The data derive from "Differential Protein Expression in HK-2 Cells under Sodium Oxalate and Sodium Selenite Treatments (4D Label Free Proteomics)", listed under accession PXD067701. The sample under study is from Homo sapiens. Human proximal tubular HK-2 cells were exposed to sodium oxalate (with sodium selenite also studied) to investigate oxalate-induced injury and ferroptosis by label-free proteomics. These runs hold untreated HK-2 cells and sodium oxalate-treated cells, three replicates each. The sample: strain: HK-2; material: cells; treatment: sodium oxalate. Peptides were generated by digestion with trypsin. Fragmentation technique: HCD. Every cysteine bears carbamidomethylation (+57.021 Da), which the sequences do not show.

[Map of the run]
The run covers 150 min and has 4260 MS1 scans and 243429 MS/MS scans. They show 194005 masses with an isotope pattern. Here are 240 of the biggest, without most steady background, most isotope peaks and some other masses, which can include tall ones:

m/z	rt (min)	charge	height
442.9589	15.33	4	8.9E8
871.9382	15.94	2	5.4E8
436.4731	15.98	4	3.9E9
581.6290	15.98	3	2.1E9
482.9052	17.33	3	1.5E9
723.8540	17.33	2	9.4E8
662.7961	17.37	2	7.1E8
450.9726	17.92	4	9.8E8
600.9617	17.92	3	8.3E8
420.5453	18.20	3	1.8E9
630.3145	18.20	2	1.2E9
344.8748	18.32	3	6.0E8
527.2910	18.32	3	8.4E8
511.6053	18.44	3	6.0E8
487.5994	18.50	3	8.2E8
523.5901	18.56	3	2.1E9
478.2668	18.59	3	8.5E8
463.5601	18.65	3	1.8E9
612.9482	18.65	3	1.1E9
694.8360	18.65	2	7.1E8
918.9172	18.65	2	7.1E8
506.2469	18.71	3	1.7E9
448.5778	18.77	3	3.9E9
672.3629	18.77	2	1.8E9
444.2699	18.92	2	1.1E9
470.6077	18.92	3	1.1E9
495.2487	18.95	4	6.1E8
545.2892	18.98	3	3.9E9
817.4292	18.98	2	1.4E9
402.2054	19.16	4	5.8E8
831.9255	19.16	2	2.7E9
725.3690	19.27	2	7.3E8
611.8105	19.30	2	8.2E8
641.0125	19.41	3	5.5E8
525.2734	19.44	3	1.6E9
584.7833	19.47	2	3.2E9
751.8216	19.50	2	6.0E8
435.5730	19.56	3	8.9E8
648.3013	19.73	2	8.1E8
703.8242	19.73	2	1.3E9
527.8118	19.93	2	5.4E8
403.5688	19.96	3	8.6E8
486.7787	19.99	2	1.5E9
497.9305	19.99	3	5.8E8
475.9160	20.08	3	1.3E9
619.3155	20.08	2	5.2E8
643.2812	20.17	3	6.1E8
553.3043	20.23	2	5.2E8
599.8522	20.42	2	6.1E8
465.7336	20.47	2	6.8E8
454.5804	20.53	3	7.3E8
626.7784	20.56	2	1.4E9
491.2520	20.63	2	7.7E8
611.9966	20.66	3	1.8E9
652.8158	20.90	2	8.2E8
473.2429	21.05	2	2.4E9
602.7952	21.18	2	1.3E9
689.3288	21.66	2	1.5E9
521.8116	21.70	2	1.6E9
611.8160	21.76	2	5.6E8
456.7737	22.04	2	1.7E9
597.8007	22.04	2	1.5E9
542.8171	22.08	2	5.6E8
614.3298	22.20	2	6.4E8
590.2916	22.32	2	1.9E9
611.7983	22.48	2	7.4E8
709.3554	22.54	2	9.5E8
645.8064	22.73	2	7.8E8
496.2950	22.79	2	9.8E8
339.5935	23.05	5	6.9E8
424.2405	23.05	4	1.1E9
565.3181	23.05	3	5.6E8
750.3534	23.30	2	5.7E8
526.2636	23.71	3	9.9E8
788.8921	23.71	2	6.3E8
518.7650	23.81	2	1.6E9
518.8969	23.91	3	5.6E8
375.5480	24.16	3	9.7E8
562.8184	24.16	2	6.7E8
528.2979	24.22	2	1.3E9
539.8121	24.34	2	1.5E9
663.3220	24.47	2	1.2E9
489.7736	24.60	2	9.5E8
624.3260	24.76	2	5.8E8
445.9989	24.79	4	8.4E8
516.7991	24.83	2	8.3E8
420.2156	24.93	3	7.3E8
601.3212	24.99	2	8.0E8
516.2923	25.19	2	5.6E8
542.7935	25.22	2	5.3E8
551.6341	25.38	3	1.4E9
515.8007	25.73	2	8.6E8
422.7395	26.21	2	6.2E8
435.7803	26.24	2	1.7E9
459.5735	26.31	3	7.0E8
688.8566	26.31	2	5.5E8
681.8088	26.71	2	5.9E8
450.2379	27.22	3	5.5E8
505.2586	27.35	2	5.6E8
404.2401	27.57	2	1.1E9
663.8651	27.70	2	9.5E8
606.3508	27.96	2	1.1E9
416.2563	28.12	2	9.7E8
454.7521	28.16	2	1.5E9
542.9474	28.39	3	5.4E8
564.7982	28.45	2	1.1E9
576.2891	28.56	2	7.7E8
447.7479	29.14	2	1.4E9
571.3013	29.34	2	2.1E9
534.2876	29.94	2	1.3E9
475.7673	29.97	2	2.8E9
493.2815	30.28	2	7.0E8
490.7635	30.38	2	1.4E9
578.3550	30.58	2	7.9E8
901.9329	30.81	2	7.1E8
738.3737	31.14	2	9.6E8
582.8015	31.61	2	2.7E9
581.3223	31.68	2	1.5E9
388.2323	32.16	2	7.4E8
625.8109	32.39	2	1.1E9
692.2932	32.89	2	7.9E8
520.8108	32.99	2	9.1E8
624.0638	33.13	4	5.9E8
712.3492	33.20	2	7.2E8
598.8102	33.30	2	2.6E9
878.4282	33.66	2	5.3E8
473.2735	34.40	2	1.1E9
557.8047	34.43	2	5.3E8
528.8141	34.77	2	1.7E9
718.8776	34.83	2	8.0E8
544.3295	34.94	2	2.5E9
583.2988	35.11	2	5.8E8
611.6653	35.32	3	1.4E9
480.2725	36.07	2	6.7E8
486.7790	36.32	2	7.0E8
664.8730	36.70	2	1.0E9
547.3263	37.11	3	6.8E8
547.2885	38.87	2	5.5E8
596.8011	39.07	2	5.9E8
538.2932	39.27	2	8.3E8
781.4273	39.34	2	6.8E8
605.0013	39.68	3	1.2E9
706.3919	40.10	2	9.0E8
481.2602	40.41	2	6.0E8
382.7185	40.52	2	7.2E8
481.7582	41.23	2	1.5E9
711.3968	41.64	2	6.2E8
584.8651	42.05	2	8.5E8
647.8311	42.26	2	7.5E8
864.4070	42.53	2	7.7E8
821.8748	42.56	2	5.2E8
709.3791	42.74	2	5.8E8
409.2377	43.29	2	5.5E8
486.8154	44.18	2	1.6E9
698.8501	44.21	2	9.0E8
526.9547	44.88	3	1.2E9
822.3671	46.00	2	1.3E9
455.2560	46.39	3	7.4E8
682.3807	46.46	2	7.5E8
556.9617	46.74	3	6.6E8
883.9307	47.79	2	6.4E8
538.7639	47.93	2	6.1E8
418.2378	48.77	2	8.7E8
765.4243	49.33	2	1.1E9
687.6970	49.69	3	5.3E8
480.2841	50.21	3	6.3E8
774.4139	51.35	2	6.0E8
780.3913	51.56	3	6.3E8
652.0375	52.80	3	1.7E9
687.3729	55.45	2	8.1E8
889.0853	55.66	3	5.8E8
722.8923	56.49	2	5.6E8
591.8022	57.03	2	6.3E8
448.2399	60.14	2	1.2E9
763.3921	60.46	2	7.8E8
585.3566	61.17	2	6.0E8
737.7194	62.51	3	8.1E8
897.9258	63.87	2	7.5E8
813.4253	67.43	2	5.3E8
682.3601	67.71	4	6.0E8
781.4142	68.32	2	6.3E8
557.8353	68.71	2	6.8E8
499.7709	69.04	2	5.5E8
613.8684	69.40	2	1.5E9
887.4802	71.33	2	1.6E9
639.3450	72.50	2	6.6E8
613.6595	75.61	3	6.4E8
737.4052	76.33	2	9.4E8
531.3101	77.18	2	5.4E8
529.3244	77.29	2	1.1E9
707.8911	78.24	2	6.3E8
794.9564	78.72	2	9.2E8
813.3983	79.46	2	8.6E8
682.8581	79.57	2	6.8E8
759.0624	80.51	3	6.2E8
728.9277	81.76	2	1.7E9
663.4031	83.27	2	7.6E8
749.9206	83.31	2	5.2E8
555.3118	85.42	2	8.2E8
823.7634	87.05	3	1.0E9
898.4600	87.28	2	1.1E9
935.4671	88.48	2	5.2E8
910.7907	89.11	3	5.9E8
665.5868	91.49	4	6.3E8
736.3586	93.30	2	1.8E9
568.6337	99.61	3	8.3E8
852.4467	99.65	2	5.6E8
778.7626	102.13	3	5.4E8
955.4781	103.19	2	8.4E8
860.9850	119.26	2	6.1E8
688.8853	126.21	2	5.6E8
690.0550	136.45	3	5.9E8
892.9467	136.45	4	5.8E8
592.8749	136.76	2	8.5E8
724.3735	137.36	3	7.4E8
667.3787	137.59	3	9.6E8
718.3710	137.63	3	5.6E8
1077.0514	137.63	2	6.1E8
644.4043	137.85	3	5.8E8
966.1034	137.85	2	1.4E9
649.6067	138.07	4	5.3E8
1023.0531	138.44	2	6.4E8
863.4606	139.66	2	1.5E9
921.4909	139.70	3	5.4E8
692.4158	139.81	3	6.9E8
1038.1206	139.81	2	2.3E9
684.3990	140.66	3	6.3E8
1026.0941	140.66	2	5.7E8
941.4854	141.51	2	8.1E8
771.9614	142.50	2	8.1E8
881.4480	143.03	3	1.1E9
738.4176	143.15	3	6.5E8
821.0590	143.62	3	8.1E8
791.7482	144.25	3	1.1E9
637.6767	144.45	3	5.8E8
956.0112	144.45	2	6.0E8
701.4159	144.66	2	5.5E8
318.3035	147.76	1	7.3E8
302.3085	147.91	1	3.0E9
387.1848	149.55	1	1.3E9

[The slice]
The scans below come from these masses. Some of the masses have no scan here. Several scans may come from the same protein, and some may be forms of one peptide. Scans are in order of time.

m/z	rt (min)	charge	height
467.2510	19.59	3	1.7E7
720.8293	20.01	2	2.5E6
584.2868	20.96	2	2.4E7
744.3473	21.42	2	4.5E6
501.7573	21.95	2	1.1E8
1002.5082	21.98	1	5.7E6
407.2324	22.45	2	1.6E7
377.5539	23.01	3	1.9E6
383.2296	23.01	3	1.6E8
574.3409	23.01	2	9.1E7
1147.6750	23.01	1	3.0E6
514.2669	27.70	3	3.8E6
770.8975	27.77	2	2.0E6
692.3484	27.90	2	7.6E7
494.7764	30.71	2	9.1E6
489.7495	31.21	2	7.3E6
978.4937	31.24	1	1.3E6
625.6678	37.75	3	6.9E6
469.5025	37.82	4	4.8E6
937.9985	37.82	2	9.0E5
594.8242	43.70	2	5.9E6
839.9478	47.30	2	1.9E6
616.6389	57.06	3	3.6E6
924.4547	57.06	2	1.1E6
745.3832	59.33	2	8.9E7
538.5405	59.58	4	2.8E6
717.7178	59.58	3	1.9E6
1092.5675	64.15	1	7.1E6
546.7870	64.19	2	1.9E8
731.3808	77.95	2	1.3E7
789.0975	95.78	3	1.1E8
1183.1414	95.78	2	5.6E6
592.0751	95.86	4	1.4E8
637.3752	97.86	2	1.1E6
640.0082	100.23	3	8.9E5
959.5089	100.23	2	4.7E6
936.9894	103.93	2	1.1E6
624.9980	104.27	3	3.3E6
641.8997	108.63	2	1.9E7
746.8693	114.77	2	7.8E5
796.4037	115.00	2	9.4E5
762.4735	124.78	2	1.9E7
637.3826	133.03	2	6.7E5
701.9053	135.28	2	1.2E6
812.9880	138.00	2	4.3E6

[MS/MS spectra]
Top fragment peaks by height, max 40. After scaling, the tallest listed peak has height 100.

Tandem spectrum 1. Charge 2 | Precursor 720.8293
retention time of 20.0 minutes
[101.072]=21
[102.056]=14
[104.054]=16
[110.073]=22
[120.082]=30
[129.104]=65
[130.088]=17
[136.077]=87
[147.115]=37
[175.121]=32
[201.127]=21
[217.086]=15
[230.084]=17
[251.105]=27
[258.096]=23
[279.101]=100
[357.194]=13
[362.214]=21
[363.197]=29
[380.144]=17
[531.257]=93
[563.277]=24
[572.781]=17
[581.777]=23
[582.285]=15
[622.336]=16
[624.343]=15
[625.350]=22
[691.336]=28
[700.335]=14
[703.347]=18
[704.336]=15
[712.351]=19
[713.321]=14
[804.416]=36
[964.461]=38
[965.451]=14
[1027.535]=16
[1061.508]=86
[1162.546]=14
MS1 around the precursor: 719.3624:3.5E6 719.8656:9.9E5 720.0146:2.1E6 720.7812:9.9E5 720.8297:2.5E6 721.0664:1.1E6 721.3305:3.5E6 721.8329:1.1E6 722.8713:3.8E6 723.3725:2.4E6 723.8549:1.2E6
Top hit: YDTPCIQAESEK [high, 99%]
Fragment assignments:
- 147.115: y1+
- 363.197: y3+
- 563.277: y5+
- 691.336: y6+
- 804.416: y7+
- 964.461: y8+
- 1061.508: y9+
- 531.257: y9++
- 1162.546: y10+
- 581.777: y10++
- 279.101: b2+
- 380.144: b3+
- 129.104: y1-H2O+
- 130.088: y1-NH3+
- 572.781: y10-H2O++
- 251.105: a2+
- 217.086: int DT
- 258.096: int PC
- 101.072: immonium Q
- 102.056: immonium E
- 136.077: immonium Y

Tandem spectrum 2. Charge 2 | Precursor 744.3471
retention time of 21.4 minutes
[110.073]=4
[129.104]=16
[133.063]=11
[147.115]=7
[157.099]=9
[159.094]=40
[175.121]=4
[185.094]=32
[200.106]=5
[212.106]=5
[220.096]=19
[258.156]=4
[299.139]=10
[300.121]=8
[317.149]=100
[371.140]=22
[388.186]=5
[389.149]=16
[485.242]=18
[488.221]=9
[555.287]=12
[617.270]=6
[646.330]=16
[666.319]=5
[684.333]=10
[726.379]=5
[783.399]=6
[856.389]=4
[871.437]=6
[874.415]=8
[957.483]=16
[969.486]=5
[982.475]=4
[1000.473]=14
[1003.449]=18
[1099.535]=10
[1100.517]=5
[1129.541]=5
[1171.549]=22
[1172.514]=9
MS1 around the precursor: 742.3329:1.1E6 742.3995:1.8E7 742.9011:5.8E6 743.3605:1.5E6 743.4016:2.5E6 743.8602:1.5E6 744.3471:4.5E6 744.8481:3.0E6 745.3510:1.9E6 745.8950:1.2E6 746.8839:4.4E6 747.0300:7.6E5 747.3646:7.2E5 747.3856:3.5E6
Top hit: DSWVEKEEPAPSN [high, 99%]
Fragment assignments:
- 133.063: y1+
- 220.096: y2+
- 317.149: y3+
- 388.186: y4+
- 485.242: y5+
- 871.437: y8+
- 1000.473: y9+
- 1099.535: y10+
- 389.149: b3+
- 488.221: b4+
- 617.270: b5+
- 874.415: b7+
- 1003.449: b8+
- 1100.517: b9+
- 1171.549: b10+
- 299.139: y3-H2O+
- 300.121: y3-NH3+
- 371.140: b3-H2O+
- 856.389: b7-H2O+
- 157.099: int PS-CO
- 185.094: int PS
- 159.094: immonium W

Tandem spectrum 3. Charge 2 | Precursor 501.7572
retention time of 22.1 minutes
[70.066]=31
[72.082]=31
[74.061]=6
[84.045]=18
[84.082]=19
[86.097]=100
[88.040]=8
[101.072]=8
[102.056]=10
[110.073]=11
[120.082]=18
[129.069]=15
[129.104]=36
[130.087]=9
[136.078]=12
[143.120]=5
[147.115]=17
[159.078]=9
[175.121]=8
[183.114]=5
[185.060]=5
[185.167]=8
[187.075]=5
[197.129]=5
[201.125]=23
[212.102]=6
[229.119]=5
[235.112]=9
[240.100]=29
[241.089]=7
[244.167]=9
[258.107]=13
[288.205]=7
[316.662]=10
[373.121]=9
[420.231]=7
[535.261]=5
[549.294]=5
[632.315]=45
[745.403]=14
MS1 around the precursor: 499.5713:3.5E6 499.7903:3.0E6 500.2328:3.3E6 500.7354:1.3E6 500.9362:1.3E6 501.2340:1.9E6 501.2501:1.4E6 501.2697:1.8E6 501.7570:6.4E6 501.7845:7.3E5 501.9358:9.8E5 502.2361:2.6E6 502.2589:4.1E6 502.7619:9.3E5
Top hit: EQLPDCLK [high, 99%]
Fragment assignments:
- 147.115: y1+
- 420.231: y3+
- 535.261: y4+
- 632.315: y5+
- 316.662: y5++
- 745.403: y6+
- 258.107: b2+
- 129.104: y1-H2O+
- 130.087: y1-NH3+
- 240.100: b2-H2O+
- 241.089: b2-NH3+
- 102.056: a1+
- 373.121: int PDC
- 70.066: immonium P
- 84.045: immonium E-H2O
- 84.082: immonium K-NH3
- 86.097: immonium L/I
- 88.040: immonium D
- 101.072: immonium Q

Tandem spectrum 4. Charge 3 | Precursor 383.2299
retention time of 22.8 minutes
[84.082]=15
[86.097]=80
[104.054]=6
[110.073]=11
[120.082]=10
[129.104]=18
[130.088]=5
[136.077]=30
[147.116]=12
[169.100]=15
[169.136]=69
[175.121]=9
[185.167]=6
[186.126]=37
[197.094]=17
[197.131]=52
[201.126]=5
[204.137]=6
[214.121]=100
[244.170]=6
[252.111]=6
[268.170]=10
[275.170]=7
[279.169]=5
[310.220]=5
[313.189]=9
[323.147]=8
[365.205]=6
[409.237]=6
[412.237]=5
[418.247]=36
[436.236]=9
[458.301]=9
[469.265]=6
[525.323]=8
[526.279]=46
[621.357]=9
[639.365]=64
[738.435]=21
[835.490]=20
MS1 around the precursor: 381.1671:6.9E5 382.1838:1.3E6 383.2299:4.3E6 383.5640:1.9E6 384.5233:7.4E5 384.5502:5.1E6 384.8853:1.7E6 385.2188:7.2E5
Top hit: VNVPVIGGHAGK [high, 99%]
Fragment assignments:
- 147.116: y1+
- 204.137: y2+
- 275.170: y3+
- 412.237: y4+
- 469.265: y5+
- 526.279: y6+
- 639.365: y7+
- 738.435: y8+
- 835.490: y9+
- 418.247: y9++
- 279.169: y9+++
- 214.121: b2+
- 313.189: b3+
- 129.104: y1-H2O+
- 130.088: y1-NH3+
- 197.094: b2-NH3+
- 186.126: a2+
- 169.136: int VP-CO
- 197.131: int VP
- 252.111: int GGH
- 323.147: int GGHA
- 84.082: immonium K-NH3
- 86.097: immonium L/I
- 110.073: immonium H

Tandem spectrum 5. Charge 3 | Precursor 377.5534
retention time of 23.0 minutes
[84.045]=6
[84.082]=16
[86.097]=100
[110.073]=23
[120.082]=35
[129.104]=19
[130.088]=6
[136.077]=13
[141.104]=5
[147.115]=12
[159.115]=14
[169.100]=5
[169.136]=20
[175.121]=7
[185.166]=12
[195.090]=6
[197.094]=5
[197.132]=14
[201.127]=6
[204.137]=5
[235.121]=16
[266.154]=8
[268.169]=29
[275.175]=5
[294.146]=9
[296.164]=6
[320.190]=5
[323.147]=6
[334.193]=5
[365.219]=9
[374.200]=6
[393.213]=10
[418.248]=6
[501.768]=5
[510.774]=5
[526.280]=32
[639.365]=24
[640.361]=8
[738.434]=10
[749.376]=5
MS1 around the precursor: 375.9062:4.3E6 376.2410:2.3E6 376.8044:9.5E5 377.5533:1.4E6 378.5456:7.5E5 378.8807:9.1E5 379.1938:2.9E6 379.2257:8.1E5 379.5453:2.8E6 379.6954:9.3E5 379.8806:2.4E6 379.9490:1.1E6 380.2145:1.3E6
Against scan 4, this peptide measures about 17.03 Da lighter. Shared peaks include that scan's y1+, y2+, y3+, y6+, y7+, y8+ and y9++. Moved by the same mass: scan 4's b2+ to 197.094, b3+ to 296.164.
Top hit: VN(-nh3)VPVIGGHAGK [medium, 75%]; alternatively other [very low, 25%]
Fragment assignments:
- 147.115: y1+
- 204.137: y2+
- 275.175: y3+
- 526.280: y6+
- 639.365: y7+
- 320.190: y7++
- 738.434: y8+
- 418.248: y9++
- 197.094: b2+
- 296.164: b3+
- 129.104: y1-H2O+
- 130.088: y1-NH3+
- 169.100: a2+
- 268.169: a3+
- 169.136: int VP-CO
- 195.090: int GH
- 197.132: int VP
- 294.146: int N(-nh3)VP
- 84.082: immonium K-NH3
- 86.097: immonium L/I
- 110.073: immonium H

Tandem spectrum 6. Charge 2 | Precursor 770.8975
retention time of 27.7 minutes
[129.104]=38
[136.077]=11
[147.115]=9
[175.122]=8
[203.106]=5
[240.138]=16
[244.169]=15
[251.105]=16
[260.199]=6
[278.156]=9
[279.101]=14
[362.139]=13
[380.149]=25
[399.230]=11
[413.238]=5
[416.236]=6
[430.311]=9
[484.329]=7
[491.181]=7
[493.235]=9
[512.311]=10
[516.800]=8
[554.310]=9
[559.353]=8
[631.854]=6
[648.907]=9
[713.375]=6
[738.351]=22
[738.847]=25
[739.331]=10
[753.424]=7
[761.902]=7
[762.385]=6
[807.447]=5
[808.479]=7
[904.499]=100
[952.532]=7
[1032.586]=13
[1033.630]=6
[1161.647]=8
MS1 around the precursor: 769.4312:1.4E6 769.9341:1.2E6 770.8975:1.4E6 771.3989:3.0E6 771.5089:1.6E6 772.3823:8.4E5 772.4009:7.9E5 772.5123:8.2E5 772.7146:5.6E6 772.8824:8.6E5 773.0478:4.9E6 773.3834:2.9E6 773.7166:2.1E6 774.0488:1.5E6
Top hit: DYTEKPLYENLR [high, 99%]
Fragment assignments:
- 175.122: y1+
- 807.447: y6+
- 904.499: y7+
- 1032.586: y8+
- 516.800: y8++
- 1161.647: y9+
- 631.854: y10++
- 713.375: y11++
- 279.101: b2+
- 380.149: b3+
- 362.139: b3-H2O+
- 491.181: b4-H2O+
- 251.105: a2+
- 762.385: parent-NH3++
- 136.077: immonium Y

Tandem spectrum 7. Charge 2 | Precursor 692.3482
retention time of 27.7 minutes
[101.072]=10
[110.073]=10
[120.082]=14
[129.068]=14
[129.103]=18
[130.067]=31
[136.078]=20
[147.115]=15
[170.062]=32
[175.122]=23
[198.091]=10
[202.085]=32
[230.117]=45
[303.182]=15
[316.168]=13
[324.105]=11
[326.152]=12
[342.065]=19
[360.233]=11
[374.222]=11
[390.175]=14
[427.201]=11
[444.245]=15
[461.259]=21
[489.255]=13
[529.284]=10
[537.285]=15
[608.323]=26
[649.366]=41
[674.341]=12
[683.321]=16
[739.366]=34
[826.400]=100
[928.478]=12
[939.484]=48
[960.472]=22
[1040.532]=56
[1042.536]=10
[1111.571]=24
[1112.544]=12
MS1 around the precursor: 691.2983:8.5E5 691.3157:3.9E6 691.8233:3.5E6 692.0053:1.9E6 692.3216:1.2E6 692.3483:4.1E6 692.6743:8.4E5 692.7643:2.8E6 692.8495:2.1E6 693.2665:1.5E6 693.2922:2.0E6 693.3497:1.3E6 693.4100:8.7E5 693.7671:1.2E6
Top hit: GAGSATLSMAYAGAR [high, 99%]
Fragment assignments:
- 175.122: y1+
- 303.182: y3+
- 374.222: y4+
- 537.285: y5+
- 608.323: y6+
- 739.366: y7+
- 826.400: y8+
- 939.484: y9+
- 1040.532: y10+
- 1111.571: y11+
- 129.068: b2+
- 326.152: b5-H2O+
- 427.201: b6-H2O+
- 101.072: a2+
- 136.078: immonium Y

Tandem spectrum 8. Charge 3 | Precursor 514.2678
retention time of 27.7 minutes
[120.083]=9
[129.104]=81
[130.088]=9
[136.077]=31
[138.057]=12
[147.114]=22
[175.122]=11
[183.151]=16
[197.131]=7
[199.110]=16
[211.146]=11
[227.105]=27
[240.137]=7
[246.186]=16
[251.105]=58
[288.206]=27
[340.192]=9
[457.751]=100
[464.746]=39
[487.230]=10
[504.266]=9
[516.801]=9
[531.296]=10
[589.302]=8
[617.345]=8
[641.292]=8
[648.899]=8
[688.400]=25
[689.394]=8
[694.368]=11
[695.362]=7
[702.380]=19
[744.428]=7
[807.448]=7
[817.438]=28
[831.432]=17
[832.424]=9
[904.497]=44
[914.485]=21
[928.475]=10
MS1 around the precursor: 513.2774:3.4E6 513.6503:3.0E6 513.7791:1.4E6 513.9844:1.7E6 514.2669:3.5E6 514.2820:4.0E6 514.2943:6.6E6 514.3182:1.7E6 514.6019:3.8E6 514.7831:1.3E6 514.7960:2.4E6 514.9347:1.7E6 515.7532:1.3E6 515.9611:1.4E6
The same neutral mass as scan 6, in a different charge state and at about the same time. The peaks in common include that scan's y1+, y6+, y7+ and y8++.
Top hit: DYTEKPLYENLR [high, 99%]
Fragment assignments:
- 175.122: y1+
- 288.206: y2+
- 531.296: y4+
- 694.368: y5+
- 807.448: y6+
- 904.497: y7+
- 516.801: y8++
- 251.105: a2+
- 136.077: immonium Y

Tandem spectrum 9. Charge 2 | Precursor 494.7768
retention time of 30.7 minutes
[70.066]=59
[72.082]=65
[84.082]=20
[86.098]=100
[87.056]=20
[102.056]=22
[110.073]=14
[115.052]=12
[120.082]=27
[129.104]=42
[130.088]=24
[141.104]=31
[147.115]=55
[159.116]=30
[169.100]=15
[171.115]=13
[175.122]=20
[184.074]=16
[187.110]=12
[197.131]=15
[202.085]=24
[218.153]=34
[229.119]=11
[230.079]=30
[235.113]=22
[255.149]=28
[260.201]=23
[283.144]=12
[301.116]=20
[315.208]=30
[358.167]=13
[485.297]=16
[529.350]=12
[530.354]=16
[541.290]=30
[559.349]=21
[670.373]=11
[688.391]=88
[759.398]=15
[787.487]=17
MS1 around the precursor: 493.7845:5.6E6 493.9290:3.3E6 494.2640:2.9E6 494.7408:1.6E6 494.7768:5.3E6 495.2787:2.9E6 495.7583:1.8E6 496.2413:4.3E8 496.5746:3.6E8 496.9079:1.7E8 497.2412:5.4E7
Top hit: GGSVEDLIAK [high, 99%]
Fragment assignments:
- 147.115: y1+
- 218.153: y2+
- 559.349: y5+
- 688.391: y6+
- 115.052: b2+
- 202.085: b3+
- 129.104: y1-H2O+
- 130.088: y1-NH3+
- 184.074: b3-H2O+
- 283.144: b4-H2O+
- 87.056: a2+
- 159.116: int SV-CO
- 169.100: int SV-H2O
- 187.110: int SV
- 229.119: int VE
- 358.167: int EDL
- 72.082: immonium V
- 84.082: immonium K-NH3
- 86.098: immonium L/I
- 102.056: immonium E

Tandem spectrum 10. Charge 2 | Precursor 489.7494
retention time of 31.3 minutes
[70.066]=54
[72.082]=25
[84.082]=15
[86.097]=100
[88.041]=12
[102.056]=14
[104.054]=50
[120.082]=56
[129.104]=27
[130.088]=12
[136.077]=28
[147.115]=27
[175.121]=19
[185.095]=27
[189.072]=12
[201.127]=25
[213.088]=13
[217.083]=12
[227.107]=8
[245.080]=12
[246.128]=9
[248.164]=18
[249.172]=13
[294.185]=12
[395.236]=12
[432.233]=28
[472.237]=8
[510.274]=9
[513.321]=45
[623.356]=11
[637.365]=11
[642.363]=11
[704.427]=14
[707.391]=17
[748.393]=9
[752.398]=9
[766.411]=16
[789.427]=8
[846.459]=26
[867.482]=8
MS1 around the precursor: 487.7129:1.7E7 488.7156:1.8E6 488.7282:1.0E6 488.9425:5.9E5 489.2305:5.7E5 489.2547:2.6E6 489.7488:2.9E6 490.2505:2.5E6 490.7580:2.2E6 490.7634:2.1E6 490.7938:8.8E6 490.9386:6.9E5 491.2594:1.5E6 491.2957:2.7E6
Top hit: DPEELFTK [high, 99%]
Fragment assignments:
- 147.115: y1+
- 248.164: y2+
- 395.236: y3+
- 637.365: y5+
- 766.411: y6+
- 432.233: y7++
- 213.088: b2+
- 129.104: y1-H2O+
- 130.088: y1-NH3+
- 748.393: y6-H2O+
- 88.041: a1+
- 185.095: a2+
- 227.107: int PE
- 70.066: immonium P
- 84.082: immonium K-NH3
- 86.097: immonium L/I
- 102.056: immonium E
- 120.082: immonium F

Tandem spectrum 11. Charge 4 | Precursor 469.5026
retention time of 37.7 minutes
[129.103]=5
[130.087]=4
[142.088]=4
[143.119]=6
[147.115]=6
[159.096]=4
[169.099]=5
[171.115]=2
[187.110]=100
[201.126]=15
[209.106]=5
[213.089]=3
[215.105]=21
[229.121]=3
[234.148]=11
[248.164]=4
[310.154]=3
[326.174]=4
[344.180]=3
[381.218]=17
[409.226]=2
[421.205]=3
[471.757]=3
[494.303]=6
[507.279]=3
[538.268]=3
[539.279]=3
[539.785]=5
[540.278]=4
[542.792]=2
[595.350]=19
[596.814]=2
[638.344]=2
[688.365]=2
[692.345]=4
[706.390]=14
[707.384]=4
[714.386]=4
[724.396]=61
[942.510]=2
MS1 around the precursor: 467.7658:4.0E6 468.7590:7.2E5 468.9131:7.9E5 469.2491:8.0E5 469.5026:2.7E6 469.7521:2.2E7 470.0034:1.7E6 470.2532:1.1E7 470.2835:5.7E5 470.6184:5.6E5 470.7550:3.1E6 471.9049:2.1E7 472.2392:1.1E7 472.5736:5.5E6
Top hit: DIAHTPGVAADLSHIETK [fairly high, 90%]
Fragment assignments:
- 147.115: y1+
- 248.164: y2+
- 714.386: y6+
- 471.757: y8++
- 542.792: y10++
- 229.121: b2+
- 538.268: b5+
- 692.345: b7+
- 129.103: y1-H2O+
- 130.087: y1-NH3+
- 201.126: a2+

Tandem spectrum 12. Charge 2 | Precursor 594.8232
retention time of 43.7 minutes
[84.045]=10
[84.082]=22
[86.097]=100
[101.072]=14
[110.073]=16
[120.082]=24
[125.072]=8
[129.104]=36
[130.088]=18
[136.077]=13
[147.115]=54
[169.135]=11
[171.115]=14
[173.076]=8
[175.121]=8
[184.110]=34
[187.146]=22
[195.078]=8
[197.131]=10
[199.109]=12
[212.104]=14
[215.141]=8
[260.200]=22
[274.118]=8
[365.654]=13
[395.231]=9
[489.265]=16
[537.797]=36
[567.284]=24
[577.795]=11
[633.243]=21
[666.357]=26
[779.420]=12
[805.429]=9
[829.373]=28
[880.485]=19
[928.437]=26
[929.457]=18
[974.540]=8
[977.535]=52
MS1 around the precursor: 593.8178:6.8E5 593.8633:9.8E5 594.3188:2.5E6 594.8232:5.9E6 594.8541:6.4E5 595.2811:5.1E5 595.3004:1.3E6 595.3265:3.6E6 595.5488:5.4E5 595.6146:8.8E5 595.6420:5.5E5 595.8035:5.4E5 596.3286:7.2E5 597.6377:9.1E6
Top hit: NPPTLVGDFTK [high, 99%]
Fragment assignments:
- 147.115: y1+
- 395.231: y3+
- 567.284: y5+
- 666.357: y6+
- 779.420: y7+
- 880.485: y8+
- 977.535: y9+
- 489.265: y9++
- 537.797: y10++
- 212.104: b2+
- 129.104: y1-H2O+
- 130.088: y1-NH3+
- 195.078: b2-NH3+
- 184.110: a2+
- 171.115: int PT-CO
- 187.146: int TL-CO
- 197.131: int TL-H2O
- 199.109: int PT
- 215.141: int TL
- 84.082: immonium K-NH3
- 86.097: immonium L/I
- 120.082: immonium F

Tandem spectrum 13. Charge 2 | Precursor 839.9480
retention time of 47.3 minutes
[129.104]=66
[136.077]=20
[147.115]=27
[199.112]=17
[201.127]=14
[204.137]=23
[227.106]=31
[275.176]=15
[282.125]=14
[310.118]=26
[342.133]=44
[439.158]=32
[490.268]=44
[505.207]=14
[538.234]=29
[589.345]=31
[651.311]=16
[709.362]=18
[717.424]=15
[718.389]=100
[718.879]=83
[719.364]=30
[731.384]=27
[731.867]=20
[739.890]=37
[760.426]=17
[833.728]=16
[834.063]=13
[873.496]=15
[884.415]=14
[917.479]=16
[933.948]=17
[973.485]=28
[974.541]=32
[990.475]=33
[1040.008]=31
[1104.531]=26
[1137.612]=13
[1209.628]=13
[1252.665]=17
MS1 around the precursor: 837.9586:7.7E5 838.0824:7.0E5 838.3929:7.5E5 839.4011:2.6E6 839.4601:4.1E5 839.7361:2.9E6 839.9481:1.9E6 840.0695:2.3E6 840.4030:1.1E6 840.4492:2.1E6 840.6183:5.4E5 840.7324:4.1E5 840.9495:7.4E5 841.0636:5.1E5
Top hit: LSPEDYTLK(carb)VSQAGK [low, 45%]; alternatively other [low, 55%]
Fragment assignments:
- 147.115: y1+
- 204.137: y2+
- 275.176: y3+
- 490.268: y5+
- 589.345: y6+
- 760.426: y7+
- 1252.665: y11+
- 739.890: y13++
- 201.127: b2+
- 129.104: y1-H2O+
- 731.384: y13-NH3++
- 342.133: int PED
- 136.077: immonium Y

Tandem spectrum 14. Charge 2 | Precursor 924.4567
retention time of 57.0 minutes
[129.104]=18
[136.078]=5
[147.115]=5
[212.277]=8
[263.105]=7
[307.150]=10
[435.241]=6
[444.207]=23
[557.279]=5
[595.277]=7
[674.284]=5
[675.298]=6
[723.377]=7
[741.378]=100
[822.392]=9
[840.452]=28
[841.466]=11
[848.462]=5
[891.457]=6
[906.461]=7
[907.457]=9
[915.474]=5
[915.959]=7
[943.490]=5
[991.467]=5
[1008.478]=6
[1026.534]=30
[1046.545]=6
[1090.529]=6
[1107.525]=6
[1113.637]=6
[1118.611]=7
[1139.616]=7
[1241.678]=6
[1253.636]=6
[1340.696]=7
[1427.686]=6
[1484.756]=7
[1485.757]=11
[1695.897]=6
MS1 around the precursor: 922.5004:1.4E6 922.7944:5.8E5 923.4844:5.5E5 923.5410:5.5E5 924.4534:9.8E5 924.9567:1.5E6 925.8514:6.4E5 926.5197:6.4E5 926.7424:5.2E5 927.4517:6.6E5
Top hit: FDTGSSNLWVPSIHCK [high, 99%]
Fragment assignments:
- 147.115: y1+
- 307.150: y2+
- 444.207: y3+
- 741.378: y6+
- 840.452: y7+
- 1026.534: y8+
- 1139.616: y9+
- 1340.696: y11+
- 1484.756: y13+
- 263.105: b2+
- 1107.525: b10+
- 129.104: y1-H2O+
- 723.377: y6-H2O+
- 435.241: int PSIH
- 1485.757: y13+ iso1

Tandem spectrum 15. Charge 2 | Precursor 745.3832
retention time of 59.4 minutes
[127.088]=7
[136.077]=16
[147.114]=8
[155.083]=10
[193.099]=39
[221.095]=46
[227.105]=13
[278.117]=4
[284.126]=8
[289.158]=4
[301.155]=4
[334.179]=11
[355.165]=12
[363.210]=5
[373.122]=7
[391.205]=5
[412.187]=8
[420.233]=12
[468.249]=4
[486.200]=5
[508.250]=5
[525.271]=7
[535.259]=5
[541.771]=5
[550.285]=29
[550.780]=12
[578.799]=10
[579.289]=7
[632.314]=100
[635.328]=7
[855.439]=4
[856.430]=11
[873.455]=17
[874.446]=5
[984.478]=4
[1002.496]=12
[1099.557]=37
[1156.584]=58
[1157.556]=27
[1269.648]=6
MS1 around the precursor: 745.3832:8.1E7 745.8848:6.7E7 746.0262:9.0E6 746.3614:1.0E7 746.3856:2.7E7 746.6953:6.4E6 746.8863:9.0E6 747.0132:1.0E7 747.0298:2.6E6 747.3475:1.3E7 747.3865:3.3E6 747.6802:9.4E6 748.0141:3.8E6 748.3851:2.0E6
Compared with scan 3, this peptide measures about 487.25 Da heavier. The peaks in common include that scan's y1+, y3+, y4+ and y5+.
Top hit: GYLGPEQLPDCLK [high, 99%]
Fragment assignments:
- 147.114: y1+
- 420.233: y3+
- 535.259: y4+
- 632.314: y5+
- 873.455: y7+
- 1002.496: y8+
- 1099.557: y9+
- 550.285: y9++
- 1156.584: y10+
- 578.799: y10++
- 1269.648: y11+
- 635.328: y11++
- 221.095: b2+
- 334.179: b3+
- 391.205: b4+
- 855.439: y7-H2O+
- 856.430: y7-NH3+
- 984.478: y8-H2O+
- 541.771: y9-NH3++
- 193.099: a2+
- 127.088: int GP-CO
- 155.083: int GP
- 227.105: int PE
- 284.126: int GPE
- 355.165: int PEQ
- 373.122: int PDC
- 412.187: int GPEQ
- 468.249: int PEQL
- 136.077: immonium Y

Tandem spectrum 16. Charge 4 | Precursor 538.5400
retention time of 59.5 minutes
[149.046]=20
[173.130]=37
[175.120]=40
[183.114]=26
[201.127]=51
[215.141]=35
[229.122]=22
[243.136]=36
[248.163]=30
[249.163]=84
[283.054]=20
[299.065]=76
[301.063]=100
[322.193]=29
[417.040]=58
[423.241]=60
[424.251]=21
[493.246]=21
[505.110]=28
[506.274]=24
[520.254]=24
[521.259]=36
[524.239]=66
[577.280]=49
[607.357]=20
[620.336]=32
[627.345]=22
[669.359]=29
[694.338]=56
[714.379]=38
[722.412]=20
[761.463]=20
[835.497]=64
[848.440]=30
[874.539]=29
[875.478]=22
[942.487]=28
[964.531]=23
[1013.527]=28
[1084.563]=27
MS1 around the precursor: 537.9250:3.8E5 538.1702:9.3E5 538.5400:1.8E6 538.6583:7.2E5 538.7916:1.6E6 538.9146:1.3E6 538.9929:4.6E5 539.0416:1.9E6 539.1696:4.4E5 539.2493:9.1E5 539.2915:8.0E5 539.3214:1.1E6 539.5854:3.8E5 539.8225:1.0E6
Top hit: LYDIAHTPGVAADLSHIETK [fairly high, 90%]
Fragment assignments:
- 248.163: y2+
- 627.345: y5+
- 714.379: y6+
- 942.487: y8+
- 1013.527: y9+
- 1084.563: y10+
- 669.359: y13++
- 249.163: a2+

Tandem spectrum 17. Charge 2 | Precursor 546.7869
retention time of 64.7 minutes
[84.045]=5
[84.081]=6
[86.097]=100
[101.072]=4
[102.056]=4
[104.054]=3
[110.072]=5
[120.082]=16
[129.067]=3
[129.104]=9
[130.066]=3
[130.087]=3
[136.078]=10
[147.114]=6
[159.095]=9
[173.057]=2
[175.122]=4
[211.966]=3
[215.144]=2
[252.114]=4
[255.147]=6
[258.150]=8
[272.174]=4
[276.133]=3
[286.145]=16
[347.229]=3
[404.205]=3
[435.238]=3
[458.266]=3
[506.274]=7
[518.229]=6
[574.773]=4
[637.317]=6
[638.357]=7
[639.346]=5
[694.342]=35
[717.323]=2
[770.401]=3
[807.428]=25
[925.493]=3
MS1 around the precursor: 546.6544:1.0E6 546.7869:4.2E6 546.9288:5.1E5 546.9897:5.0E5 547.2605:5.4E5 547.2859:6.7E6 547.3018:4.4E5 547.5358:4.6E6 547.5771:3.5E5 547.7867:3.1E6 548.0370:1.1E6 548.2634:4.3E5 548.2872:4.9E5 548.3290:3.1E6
Top hit: DGILGMAYPR [high, 99%]
Fragment assignments:
- 175.122: y1+
- 272.174: y2+
- 435.238: y3+
- 506.274: y4+
- 637.317: y5+
- 694.342: y6+
- 807.428: y7+
- 173.057: b2+
- 286.145: b3+
- 255.147: y2-NH3+
- 258.150: a3+
- 86.097: immonium L/I
- 104.054: immonium M
- 136.078: immonium Y

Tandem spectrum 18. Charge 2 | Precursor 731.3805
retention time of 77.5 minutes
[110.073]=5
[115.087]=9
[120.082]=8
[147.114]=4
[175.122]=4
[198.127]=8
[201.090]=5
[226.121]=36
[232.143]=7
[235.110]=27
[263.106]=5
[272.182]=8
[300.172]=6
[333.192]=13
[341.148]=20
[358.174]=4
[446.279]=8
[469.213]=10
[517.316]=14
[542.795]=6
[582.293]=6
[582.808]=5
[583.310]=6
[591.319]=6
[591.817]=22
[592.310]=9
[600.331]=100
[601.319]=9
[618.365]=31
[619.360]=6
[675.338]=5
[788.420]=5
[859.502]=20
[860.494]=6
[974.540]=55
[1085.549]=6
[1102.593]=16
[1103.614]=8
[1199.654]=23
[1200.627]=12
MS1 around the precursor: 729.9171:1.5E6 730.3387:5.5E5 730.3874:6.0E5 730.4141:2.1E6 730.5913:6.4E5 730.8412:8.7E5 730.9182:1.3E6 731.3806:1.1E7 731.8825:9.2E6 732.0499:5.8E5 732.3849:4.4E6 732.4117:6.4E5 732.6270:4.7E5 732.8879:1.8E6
Top hit: DFPQDQLTALTGR [high, 99%]
Fragment assignments:
- 175.122: y1+
- 232.143: y2+
- 333.192: y3+
- 446.279: y4+
- 517.316: y5+
- 618.365: y6+
- 974.540: y9+
- 1102.593: y10+
- 1199.654: y11+
- 600.331: y11++
- 263.106: b2+
- 542.795: y10-H2O++
- 591.319: y11-H2O++
- 591.817: y11-NH3++
- 235.110: a2+
- 198.127: int PQ-CO
- 226.121: int PQ
- 341.148: int PQD
- 469.213: int PQDQ
- 582.293: int PQDQL
- 120.082: immonium F

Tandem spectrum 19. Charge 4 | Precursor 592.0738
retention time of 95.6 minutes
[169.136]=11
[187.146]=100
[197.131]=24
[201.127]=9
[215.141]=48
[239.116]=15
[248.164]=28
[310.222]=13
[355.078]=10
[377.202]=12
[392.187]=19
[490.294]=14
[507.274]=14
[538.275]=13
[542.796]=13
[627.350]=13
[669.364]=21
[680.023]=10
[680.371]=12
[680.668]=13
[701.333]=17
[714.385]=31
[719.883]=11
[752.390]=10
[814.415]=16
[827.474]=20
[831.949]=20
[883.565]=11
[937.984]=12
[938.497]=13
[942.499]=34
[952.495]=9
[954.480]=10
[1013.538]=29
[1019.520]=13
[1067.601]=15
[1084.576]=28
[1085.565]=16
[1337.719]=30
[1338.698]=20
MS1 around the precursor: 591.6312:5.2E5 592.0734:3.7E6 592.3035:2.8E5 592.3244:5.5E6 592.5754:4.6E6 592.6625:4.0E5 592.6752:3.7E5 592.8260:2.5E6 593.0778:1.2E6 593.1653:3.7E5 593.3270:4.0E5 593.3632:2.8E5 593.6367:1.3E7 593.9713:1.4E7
Relative to scan 16, this peptide measures about 214.14 Da heavier. The peaks in common include scan 16's y2+, y5+, y6+, y8+, y9+, y10+ and y13++.
Top hit: LTLYDIAHTPGVAADLSHIETK [high, 99%]
Fragment assignments:
- 248.164: y2+
- 377.202: y3+
- 490.294: y4+
- 627.350: y5+
- 714.385: y6+
- 827.474: y7+
- 942.499: y8+
- 1013.538: y9+
- 507.274: y9++
- 1084.576: y10+
- 542.796: y10++
- 1337.719: y13+
- 669.364: y13++
- 719.883: y14++
- 937.984: y18++
- 1019.520: y19++
- 680.023: y19+++
- 215.141: b2+
- 938.497: b18++
- 197.131: b2-H2O+
- 187.146: a2+
- 201.127: int LS
- 239.116: int HT
- 392.187: int LYD

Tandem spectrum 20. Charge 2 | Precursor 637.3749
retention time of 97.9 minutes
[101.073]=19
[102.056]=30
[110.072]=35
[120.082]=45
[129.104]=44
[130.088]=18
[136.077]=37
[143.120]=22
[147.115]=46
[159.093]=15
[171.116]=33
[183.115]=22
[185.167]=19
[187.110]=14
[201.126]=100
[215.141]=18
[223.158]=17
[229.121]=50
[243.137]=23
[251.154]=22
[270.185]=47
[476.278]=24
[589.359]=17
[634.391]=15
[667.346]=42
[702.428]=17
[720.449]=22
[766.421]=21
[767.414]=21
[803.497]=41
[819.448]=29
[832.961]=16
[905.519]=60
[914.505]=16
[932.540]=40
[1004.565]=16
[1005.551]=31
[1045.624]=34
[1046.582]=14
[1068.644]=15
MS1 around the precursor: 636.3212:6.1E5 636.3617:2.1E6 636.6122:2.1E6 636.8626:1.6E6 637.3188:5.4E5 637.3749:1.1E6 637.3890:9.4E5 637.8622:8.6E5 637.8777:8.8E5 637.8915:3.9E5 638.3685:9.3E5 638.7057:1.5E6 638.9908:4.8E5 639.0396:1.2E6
Top hit: EVIETLLSLEK [high, 99%]
Fragment assignments:
- 147.115: y1+
- 476.278: y4+
- 589.359: y5+
- 803.497: y7+
- 932.540: y8+
- 1045.624: y9+
- 229.121: b2+
- 129.104: y1-H2O+
- 130.088: y1-NH3+
- 102.056: a1+
- 201.126: a2+

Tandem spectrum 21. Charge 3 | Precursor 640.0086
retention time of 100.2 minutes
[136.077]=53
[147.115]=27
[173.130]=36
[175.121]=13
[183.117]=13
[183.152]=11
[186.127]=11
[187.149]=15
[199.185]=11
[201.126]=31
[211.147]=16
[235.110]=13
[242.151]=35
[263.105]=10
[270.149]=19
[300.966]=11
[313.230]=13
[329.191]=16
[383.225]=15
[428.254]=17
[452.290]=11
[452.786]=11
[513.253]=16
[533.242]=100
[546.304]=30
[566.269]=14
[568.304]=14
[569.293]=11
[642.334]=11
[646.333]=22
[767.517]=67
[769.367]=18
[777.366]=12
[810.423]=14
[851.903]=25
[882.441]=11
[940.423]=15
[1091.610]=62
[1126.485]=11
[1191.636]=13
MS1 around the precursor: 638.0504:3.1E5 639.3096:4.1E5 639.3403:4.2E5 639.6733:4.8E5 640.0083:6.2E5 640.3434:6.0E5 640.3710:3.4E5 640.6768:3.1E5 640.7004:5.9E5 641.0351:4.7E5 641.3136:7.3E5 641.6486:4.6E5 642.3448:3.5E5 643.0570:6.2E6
Top hit: IGAVPLIQGEYMIPCEK [fairly high, 90%]
Fragment assignments:
- 147.115: y1+
- 533.242: y4+
- 646.333: y5+
- 777.366: y6+
- 940.423: y7+
- 1126.485: y9+
- 242.151: b3+
- 452.290: int PLIQ
- 136.077: immonium Y

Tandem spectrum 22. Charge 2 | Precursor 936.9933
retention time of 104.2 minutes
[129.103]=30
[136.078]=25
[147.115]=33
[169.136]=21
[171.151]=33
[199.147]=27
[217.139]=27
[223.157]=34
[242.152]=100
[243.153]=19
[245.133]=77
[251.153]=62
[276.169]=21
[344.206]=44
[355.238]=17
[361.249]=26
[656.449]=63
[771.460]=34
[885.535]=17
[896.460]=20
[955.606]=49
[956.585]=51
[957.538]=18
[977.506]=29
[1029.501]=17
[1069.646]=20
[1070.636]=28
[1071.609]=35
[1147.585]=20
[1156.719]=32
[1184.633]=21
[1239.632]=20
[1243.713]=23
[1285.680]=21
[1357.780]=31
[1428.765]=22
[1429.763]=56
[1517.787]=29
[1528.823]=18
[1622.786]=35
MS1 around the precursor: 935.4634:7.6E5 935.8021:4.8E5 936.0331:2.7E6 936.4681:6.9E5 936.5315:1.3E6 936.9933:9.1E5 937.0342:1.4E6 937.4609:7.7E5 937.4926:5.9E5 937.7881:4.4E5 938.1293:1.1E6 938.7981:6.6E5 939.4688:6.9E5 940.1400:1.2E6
Top hit: HLAEQFAVGEIITDMAK [fairly high, 90%]
Fragment assignments:
- 147.115: y1+
- 977.506: y9+
- 1147.585: y11+
- 1622.786: y15+
- 251.153: b2+
- 896.460: b8+
- 129.103: y1-H2O+
- 223.157: a2+

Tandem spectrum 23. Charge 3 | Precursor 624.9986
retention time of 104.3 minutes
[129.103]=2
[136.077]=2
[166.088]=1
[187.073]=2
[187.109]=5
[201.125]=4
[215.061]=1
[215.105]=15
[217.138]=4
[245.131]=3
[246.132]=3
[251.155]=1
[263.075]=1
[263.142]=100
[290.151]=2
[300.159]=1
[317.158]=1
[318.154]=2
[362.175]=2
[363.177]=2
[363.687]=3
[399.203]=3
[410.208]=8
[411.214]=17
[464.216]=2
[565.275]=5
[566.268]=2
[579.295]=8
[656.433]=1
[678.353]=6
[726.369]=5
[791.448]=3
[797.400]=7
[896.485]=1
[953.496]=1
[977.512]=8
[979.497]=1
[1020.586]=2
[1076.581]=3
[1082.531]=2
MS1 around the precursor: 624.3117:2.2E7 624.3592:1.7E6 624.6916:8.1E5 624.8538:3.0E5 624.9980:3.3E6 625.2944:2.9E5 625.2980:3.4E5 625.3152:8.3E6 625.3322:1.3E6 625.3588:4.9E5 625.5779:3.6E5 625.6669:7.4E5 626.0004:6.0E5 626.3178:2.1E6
Top hit: HLAEQFAVGEIITDMAK [high, 99%]
Fragment assignments:
- 464.216: y4+
- 565.275: y5+
- 678.353: y6+
- 791.448: y7+
- 977.512: y9+
- 1076.581: y10+
- 251.155: b2+
- 579.295: b5+
- 290.151: b5++
- 726.369: b6+
- 363.687: b6++
- 797.400: b7+
- 399.203: b7++
- 896.485: b8+
- 953.496: b9+
- 1082.531: b10+
- 129.103: y1-H2O+
- 201.125: y2-NH3+
- 300.159: int GEI

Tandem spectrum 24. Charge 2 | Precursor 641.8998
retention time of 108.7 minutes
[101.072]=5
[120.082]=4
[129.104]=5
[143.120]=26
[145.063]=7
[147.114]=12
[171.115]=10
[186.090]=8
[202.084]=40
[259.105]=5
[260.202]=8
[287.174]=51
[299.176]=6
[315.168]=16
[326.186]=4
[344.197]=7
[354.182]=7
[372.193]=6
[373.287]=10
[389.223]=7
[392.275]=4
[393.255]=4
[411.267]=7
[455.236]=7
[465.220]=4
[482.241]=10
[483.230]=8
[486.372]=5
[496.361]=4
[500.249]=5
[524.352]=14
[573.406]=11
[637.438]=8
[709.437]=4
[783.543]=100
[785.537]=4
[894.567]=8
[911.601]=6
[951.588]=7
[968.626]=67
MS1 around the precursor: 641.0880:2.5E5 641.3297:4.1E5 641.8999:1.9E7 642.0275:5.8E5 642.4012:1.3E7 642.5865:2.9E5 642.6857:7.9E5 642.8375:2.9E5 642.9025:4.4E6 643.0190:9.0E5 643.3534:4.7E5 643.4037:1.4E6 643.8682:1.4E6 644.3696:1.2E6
Top hit: SGGIGQPLSLLLK [high, 99%]
Fragment assignments:
- 147.114: y1+
- 260.202: y2+
- 373.287: y3+
- 486.372: y4+
- 573.406: y5+
- 783.543: y7+
- 392.275: y7++
- 911.601: y8+
- 968.626: y9+
- 145.063: b2+
- 202.084: b3+
- 315.168: b4+
- 372.193: b5+
- 500.249: b6+
- 129.104: y1-H2O+
- 894.567: y8-NH3+
- 951.588: y9-NH3+
- 354.182: b5-H2O+
- 482.241: b6-H2O+
- 483.230: b6-NH3+
- 287.174: a4+
- 344.197: a5+
- 143.120: int GI-CO
- 171.115: int GI
- 186.090: int GQ
- 299.176: int IGQ
- 411.267: int PLSL
- 524.352: int PLSLL
- 637.438: int PLSLLL
- 101.072: immonium Q

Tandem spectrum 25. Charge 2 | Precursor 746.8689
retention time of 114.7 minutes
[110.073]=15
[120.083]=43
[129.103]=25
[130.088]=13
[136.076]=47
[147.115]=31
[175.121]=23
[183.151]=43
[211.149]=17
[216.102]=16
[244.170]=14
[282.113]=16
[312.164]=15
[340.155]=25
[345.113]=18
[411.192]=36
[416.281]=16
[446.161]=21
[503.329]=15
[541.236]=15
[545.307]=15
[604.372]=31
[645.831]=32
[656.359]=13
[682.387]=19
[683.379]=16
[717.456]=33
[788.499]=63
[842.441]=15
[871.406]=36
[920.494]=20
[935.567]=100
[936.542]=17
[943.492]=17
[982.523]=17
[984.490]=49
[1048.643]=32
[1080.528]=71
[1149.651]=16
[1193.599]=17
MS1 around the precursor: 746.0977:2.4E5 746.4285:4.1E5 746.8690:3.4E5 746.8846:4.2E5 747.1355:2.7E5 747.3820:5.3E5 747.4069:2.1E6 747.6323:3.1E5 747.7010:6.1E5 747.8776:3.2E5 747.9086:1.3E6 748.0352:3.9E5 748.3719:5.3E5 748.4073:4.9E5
Top hit: DSPICDFLELQR [high, 99%]
Fragment assignments:
- 175.121: y1+
- 545.307: y4+
- 920.494: y7+
- 1080.528: y8+
- 1193.599: y9+
- 645.831: y10++
- 282.113: b3-H2O+
- 120.083: immonium F

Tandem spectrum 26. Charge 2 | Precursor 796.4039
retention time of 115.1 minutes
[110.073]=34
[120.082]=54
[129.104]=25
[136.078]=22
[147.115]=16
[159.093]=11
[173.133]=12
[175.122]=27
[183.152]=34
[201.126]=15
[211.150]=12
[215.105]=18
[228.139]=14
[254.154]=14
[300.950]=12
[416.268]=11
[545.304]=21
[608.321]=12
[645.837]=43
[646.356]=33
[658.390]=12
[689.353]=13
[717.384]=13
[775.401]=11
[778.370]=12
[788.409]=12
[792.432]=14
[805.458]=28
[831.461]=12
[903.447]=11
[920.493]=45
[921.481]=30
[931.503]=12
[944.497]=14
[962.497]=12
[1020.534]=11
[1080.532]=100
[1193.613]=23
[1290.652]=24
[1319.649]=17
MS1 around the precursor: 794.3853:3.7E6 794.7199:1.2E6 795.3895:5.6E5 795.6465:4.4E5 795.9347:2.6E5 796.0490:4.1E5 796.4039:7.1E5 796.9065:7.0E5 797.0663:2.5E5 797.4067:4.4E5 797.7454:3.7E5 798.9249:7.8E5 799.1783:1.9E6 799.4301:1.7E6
Relative to scan 25, the neutral mass is about 99.07 Da heavier. Shared peaks include that scan's y1+, y4+, y7+, y8+, y9+ and y10++.
Top hit: VDSPICDFLELQR [high, 99%]
Fragment assignments:
- 175.122: y1+
- 416.268: y3+
- 545.304: y4+
- 658.390: y5+
- 805.458: y6+
- 920.493: y7+
- 1080.532: y8+
- 1193.613: y9+
- 1290.652: y10+
- 645.837: y10++
- 689.353: y11++
- 215.105: b2+
- 903.447: y7-NH3+
- 120.082: immonium F

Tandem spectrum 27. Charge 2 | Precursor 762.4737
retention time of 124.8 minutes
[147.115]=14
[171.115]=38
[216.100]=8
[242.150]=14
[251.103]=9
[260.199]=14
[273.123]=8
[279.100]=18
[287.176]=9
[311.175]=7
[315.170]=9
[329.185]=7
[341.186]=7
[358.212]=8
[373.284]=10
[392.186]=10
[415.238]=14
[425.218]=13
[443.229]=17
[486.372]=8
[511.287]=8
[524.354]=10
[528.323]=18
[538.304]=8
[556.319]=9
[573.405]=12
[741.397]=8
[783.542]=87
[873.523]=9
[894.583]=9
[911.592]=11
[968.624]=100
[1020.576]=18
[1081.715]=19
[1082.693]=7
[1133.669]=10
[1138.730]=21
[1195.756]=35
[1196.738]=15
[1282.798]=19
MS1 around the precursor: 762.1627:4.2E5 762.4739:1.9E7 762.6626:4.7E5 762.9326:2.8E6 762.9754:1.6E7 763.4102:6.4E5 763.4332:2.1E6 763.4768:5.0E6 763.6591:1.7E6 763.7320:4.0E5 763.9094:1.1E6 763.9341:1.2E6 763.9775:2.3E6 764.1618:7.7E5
Against scan 24, this peptide measures about 241.15 Da heavier. Recurring here: scan 24's y1+, y2+, y3+, y4+, y5+, y7+, y8+ and y9+. Shifted by that mass: that scan's b3+ to 443.229 (b6+ here), b4+ to 556.319 (b7+ here), b6+ to 741.397 (b9+ here).
Top hit: LGASGGIGQPLSLLLK [high, 99%]
Fragment assignments:
- 147.115: y1+
- 260.199: y2+
- 373.284: y3+
- 486.372: y4+
- 573.405: y5+
- 783.542: y7+
- 911.592: y8+
- 968.624: y9+
- 1081.715: y10+
- 1138.730: y11+
- 1195.756: y12+
- 1282.798: y13+
- 171.115: b2+
- 242.150: b3+
- 329.185: b4+
- 443.229: b6+
- 556.319: b7+
- 741.397: b9+
- 894.583: y8-NH3+
- 311.175: b4-H2O+
- 425.218: b6-H2O+
- 538.304: b7-H2O+
- 415.238: a6+
- 528.323: a7+
- 216.100: int GAS
- 273.123: int GASG
- 315.170: int SGGI
- 524.354: int PLSLL

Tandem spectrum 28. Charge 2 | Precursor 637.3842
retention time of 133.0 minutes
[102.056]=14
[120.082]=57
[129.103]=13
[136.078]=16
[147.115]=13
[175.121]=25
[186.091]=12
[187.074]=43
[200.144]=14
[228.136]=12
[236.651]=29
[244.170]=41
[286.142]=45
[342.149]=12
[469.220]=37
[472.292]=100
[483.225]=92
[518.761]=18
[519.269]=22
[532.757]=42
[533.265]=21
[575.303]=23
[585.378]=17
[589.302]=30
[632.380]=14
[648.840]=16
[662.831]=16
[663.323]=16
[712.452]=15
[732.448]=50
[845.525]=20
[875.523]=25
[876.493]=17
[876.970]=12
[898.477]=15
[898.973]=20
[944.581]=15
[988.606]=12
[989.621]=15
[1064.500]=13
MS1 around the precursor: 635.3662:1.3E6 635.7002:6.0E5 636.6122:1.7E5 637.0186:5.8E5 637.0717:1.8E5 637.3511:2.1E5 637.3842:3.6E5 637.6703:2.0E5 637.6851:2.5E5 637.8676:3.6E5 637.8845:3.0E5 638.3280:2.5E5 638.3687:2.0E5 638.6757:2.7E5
Top hit: DAVLYLLEIPK [high, 99%]
Fragment assignments:
- 147.115: y1+
- 244.170: y2+
- 712.452: y6+
- 875.523: y7+
- 988.606: y8+
- 187.074: b2+
- 286.142: b3+
- 129.103: y1-H2O+
- 102.056: immonium E
- 136.078: immonium Y

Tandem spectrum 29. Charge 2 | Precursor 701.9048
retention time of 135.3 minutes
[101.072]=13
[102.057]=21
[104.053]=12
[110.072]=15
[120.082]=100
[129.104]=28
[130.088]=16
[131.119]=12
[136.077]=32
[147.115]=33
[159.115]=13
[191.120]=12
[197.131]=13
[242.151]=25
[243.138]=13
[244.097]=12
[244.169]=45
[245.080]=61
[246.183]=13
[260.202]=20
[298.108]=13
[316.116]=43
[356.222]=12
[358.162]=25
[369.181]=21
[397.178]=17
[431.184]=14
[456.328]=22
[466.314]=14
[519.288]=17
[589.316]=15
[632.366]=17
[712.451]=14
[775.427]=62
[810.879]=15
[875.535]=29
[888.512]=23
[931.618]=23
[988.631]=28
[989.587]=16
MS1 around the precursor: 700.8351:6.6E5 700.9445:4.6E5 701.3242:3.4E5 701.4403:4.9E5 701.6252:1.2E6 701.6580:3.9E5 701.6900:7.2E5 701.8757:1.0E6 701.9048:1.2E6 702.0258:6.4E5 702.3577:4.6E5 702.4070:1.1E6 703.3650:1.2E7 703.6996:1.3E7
Relative to scan 28, this peptide measures about 129.04 Da heavier. Recurring here: scan 28's y1+, y2+ and y7+. Shifted by that mass: that scan's b2+ to 316.116 (b3+ here).
Top hit: EDAVLYLLEIPK [high, 99%]
Fragment assignments:
- 147.115: y1+
- 244.169: y2+
- 875.535: y7+
- 245.080: b2+
- 316.116: b3+
- 129.104: y1-H2O+
- 130.088: y1-NH3+
- 298.108: b3-H2O+
- 397.178: b4-H2O+
- 102.057: a1+
- 356.222: int LLE
- 519.288: int YLLE
- 136.077: immonium Y

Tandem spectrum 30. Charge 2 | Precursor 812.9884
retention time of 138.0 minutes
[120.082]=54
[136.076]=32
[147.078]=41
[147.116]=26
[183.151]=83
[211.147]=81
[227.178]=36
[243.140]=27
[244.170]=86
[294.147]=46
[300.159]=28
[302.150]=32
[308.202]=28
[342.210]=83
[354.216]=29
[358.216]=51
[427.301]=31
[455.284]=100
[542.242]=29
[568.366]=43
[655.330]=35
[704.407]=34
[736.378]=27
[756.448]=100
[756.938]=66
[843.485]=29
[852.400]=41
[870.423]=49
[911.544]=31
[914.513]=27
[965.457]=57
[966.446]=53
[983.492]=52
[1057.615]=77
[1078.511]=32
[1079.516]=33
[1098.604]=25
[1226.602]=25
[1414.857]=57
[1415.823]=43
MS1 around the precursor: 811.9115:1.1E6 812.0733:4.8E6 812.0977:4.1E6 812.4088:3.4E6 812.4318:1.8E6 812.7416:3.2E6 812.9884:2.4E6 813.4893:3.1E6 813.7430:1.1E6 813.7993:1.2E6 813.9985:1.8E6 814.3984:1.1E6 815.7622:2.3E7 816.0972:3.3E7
Top hit: IPPLFPQKPLSLFQ [high, 99%]
Fragment assignments:
- 147.078: y1+
- 294.147: y2+
- 704.407: y6+
- 1057.615: y9+
- 756.448: y13++
- 211.147: b2+
- 308.202: b3+
- 183.151: a2+
- 354.216: int PQK
- 358.216: int PLF
- 120.082: immonium F

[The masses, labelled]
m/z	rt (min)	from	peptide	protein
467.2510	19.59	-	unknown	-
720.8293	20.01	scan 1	YDTPCIQAESEK	PSMD12
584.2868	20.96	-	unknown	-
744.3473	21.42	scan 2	DSWVEKEEPAPSN	CCAR2
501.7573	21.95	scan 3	EQLPDCLK	MDH2
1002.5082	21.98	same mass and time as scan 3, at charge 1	EQLPDCLK	MDH2
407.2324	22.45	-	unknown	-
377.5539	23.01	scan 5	VN(-nh3)VPVIGGHAGK (uncertain)	MDH2, if the peptide is right
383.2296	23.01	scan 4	VNVPVIGGHAGK	MDH2
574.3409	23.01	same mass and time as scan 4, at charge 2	VNVPVIGGHAGK	MDH2
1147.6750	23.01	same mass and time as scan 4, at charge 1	VNVPVIGGHAGK	MDH2
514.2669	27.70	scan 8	DYTEKPLYENLR	VRK1
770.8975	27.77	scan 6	DYTEKPLYENLR	VRK1
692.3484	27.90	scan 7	GAGSATLSMAYAGAR	MDH2
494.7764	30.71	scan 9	GGSVEDLIAK	CTSD
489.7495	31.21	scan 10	DPEELFTK	STK26 (or a close relative)
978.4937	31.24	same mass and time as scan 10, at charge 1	DPEELFTK	STK26 (or a close relative)
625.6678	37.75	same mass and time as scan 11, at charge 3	DIAHTPGVAADLSHIETK	MDH2
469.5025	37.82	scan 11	DIAHTPGVAADLSHIETK	MDH2
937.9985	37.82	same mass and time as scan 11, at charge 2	DIAHTPGVAADLSHIETK	MDH2
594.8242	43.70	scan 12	NPPTLVGDFTK	STK26
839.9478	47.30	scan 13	LSPEDYTLK(carb)VSQAGK (only a guess)	CTSD, if the peptide is right
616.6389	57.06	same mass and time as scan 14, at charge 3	FDTGSSNLWVPSIHCK	CTSD
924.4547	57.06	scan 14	FDTGSSNLWVPSIHCK	CTSD
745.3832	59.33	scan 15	GYLGPEQLPDCLK	MDH2
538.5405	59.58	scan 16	LYDIAHTPGVAADLSHIETK	MDH2
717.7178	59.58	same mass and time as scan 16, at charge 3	LYDIAHTPGVAADLSHIETK	MDH2
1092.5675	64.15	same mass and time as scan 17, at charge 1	DGILGMAYPR	CTSD
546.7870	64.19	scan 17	DGILGMAYPR	CTSD
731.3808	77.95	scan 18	DFPQDQLTALTGR	MDH2
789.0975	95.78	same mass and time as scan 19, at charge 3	LTLYDIAHTPGVAADLSHIETK	MDH2
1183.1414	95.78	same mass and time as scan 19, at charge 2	LTLYDIAHTPGVAADLSHIETK	MDH2
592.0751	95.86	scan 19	LTLYDIAHTPGVAADLSHIETK	MDH2
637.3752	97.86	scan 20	EVIETLLSLEK	PSMD12
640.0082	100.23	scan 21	IGAVPLIQGEYMIPCEK	CTSD
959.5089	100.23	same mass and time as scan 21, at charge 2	IGAVPLIQGEYMIPCEK	CTSD
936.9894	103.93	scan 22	HLAEQFAVGEIITDMAK	VRK1
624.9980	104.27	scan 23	HLAEQFAVGEIITDMAK	VRK1
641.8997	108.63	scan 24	SGGIGQPLSLLLK	MDH2
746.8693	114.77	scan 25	DSPICDFLELQR	CCAR2
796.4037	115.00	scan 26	VDSPICDFLELQR	CCAR2
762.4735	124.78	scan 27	LGASGGIGQPLSLLLK	MDH2
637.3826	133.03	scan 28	DAVLYLLEIPK	TJP2 (or a close relative)
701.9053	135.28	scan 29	EDAVLYLLEIPK	TJP2 (or a close relative)
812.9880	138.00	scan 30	IPPLFPQKPLSLFQ	CCAR2

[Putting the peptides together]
- Scans 1 and 20: 2 peptides of 26S proteasome non-ATPase regulatory subunit 12 (PSMD12, O00232). These scans cover residues 42-52 and 251-262 of its 456 residues.
- Scans 2, 25, 26 and 30: 4 peptides of Cell cycle and apoptosis regulator protein 2 (CCAR2, Q8N163). These scans cover residues 155-168, 233-245 and 911-923 of its 923 residues.
- Scans 3, 4, 7, 11, 15, 16, 18, 19, 24 and 27: 10 peptides of Malate dehydrogenase, mitochondrial (MDH2, P40926). These scans cover residues 30-45, 53-74, 79-91, 192-203, 217-229 and 243-257 of its 338 residues. Scan 5 may belong here too.
- Scans 6, 8, 22 and 23: 2 peptides of Serine/threonine-protein kinase VRK1 (VRK1, Q99986). These scans cover residues 18-34 and 310-321 of its 396 residues.
- Scans 9, 14, 17 and 21: 4 peptides of Cathepsin D (CTSD, P07339). These scans cover residues 40-49, 96-111, 196-205 and 315-331 of its 412 residues. Scan 13 may belong here too.
- Scans 10 and 12: 2 peptides of Serine/threonine-protein kinase 26 (STK26, Q9P289). These scans cover residues 19-26 and 235-245 of its 416 residues. 1 of the peptides could also come from a close relative.
- Scans 28 and 29: 2 peptides of Isoform 6 of Tight junction protein 2 (TJP2, Q9UDY2-6). These scans cover residues 573-584 of its 1157 residues. Each could also come from a close relative.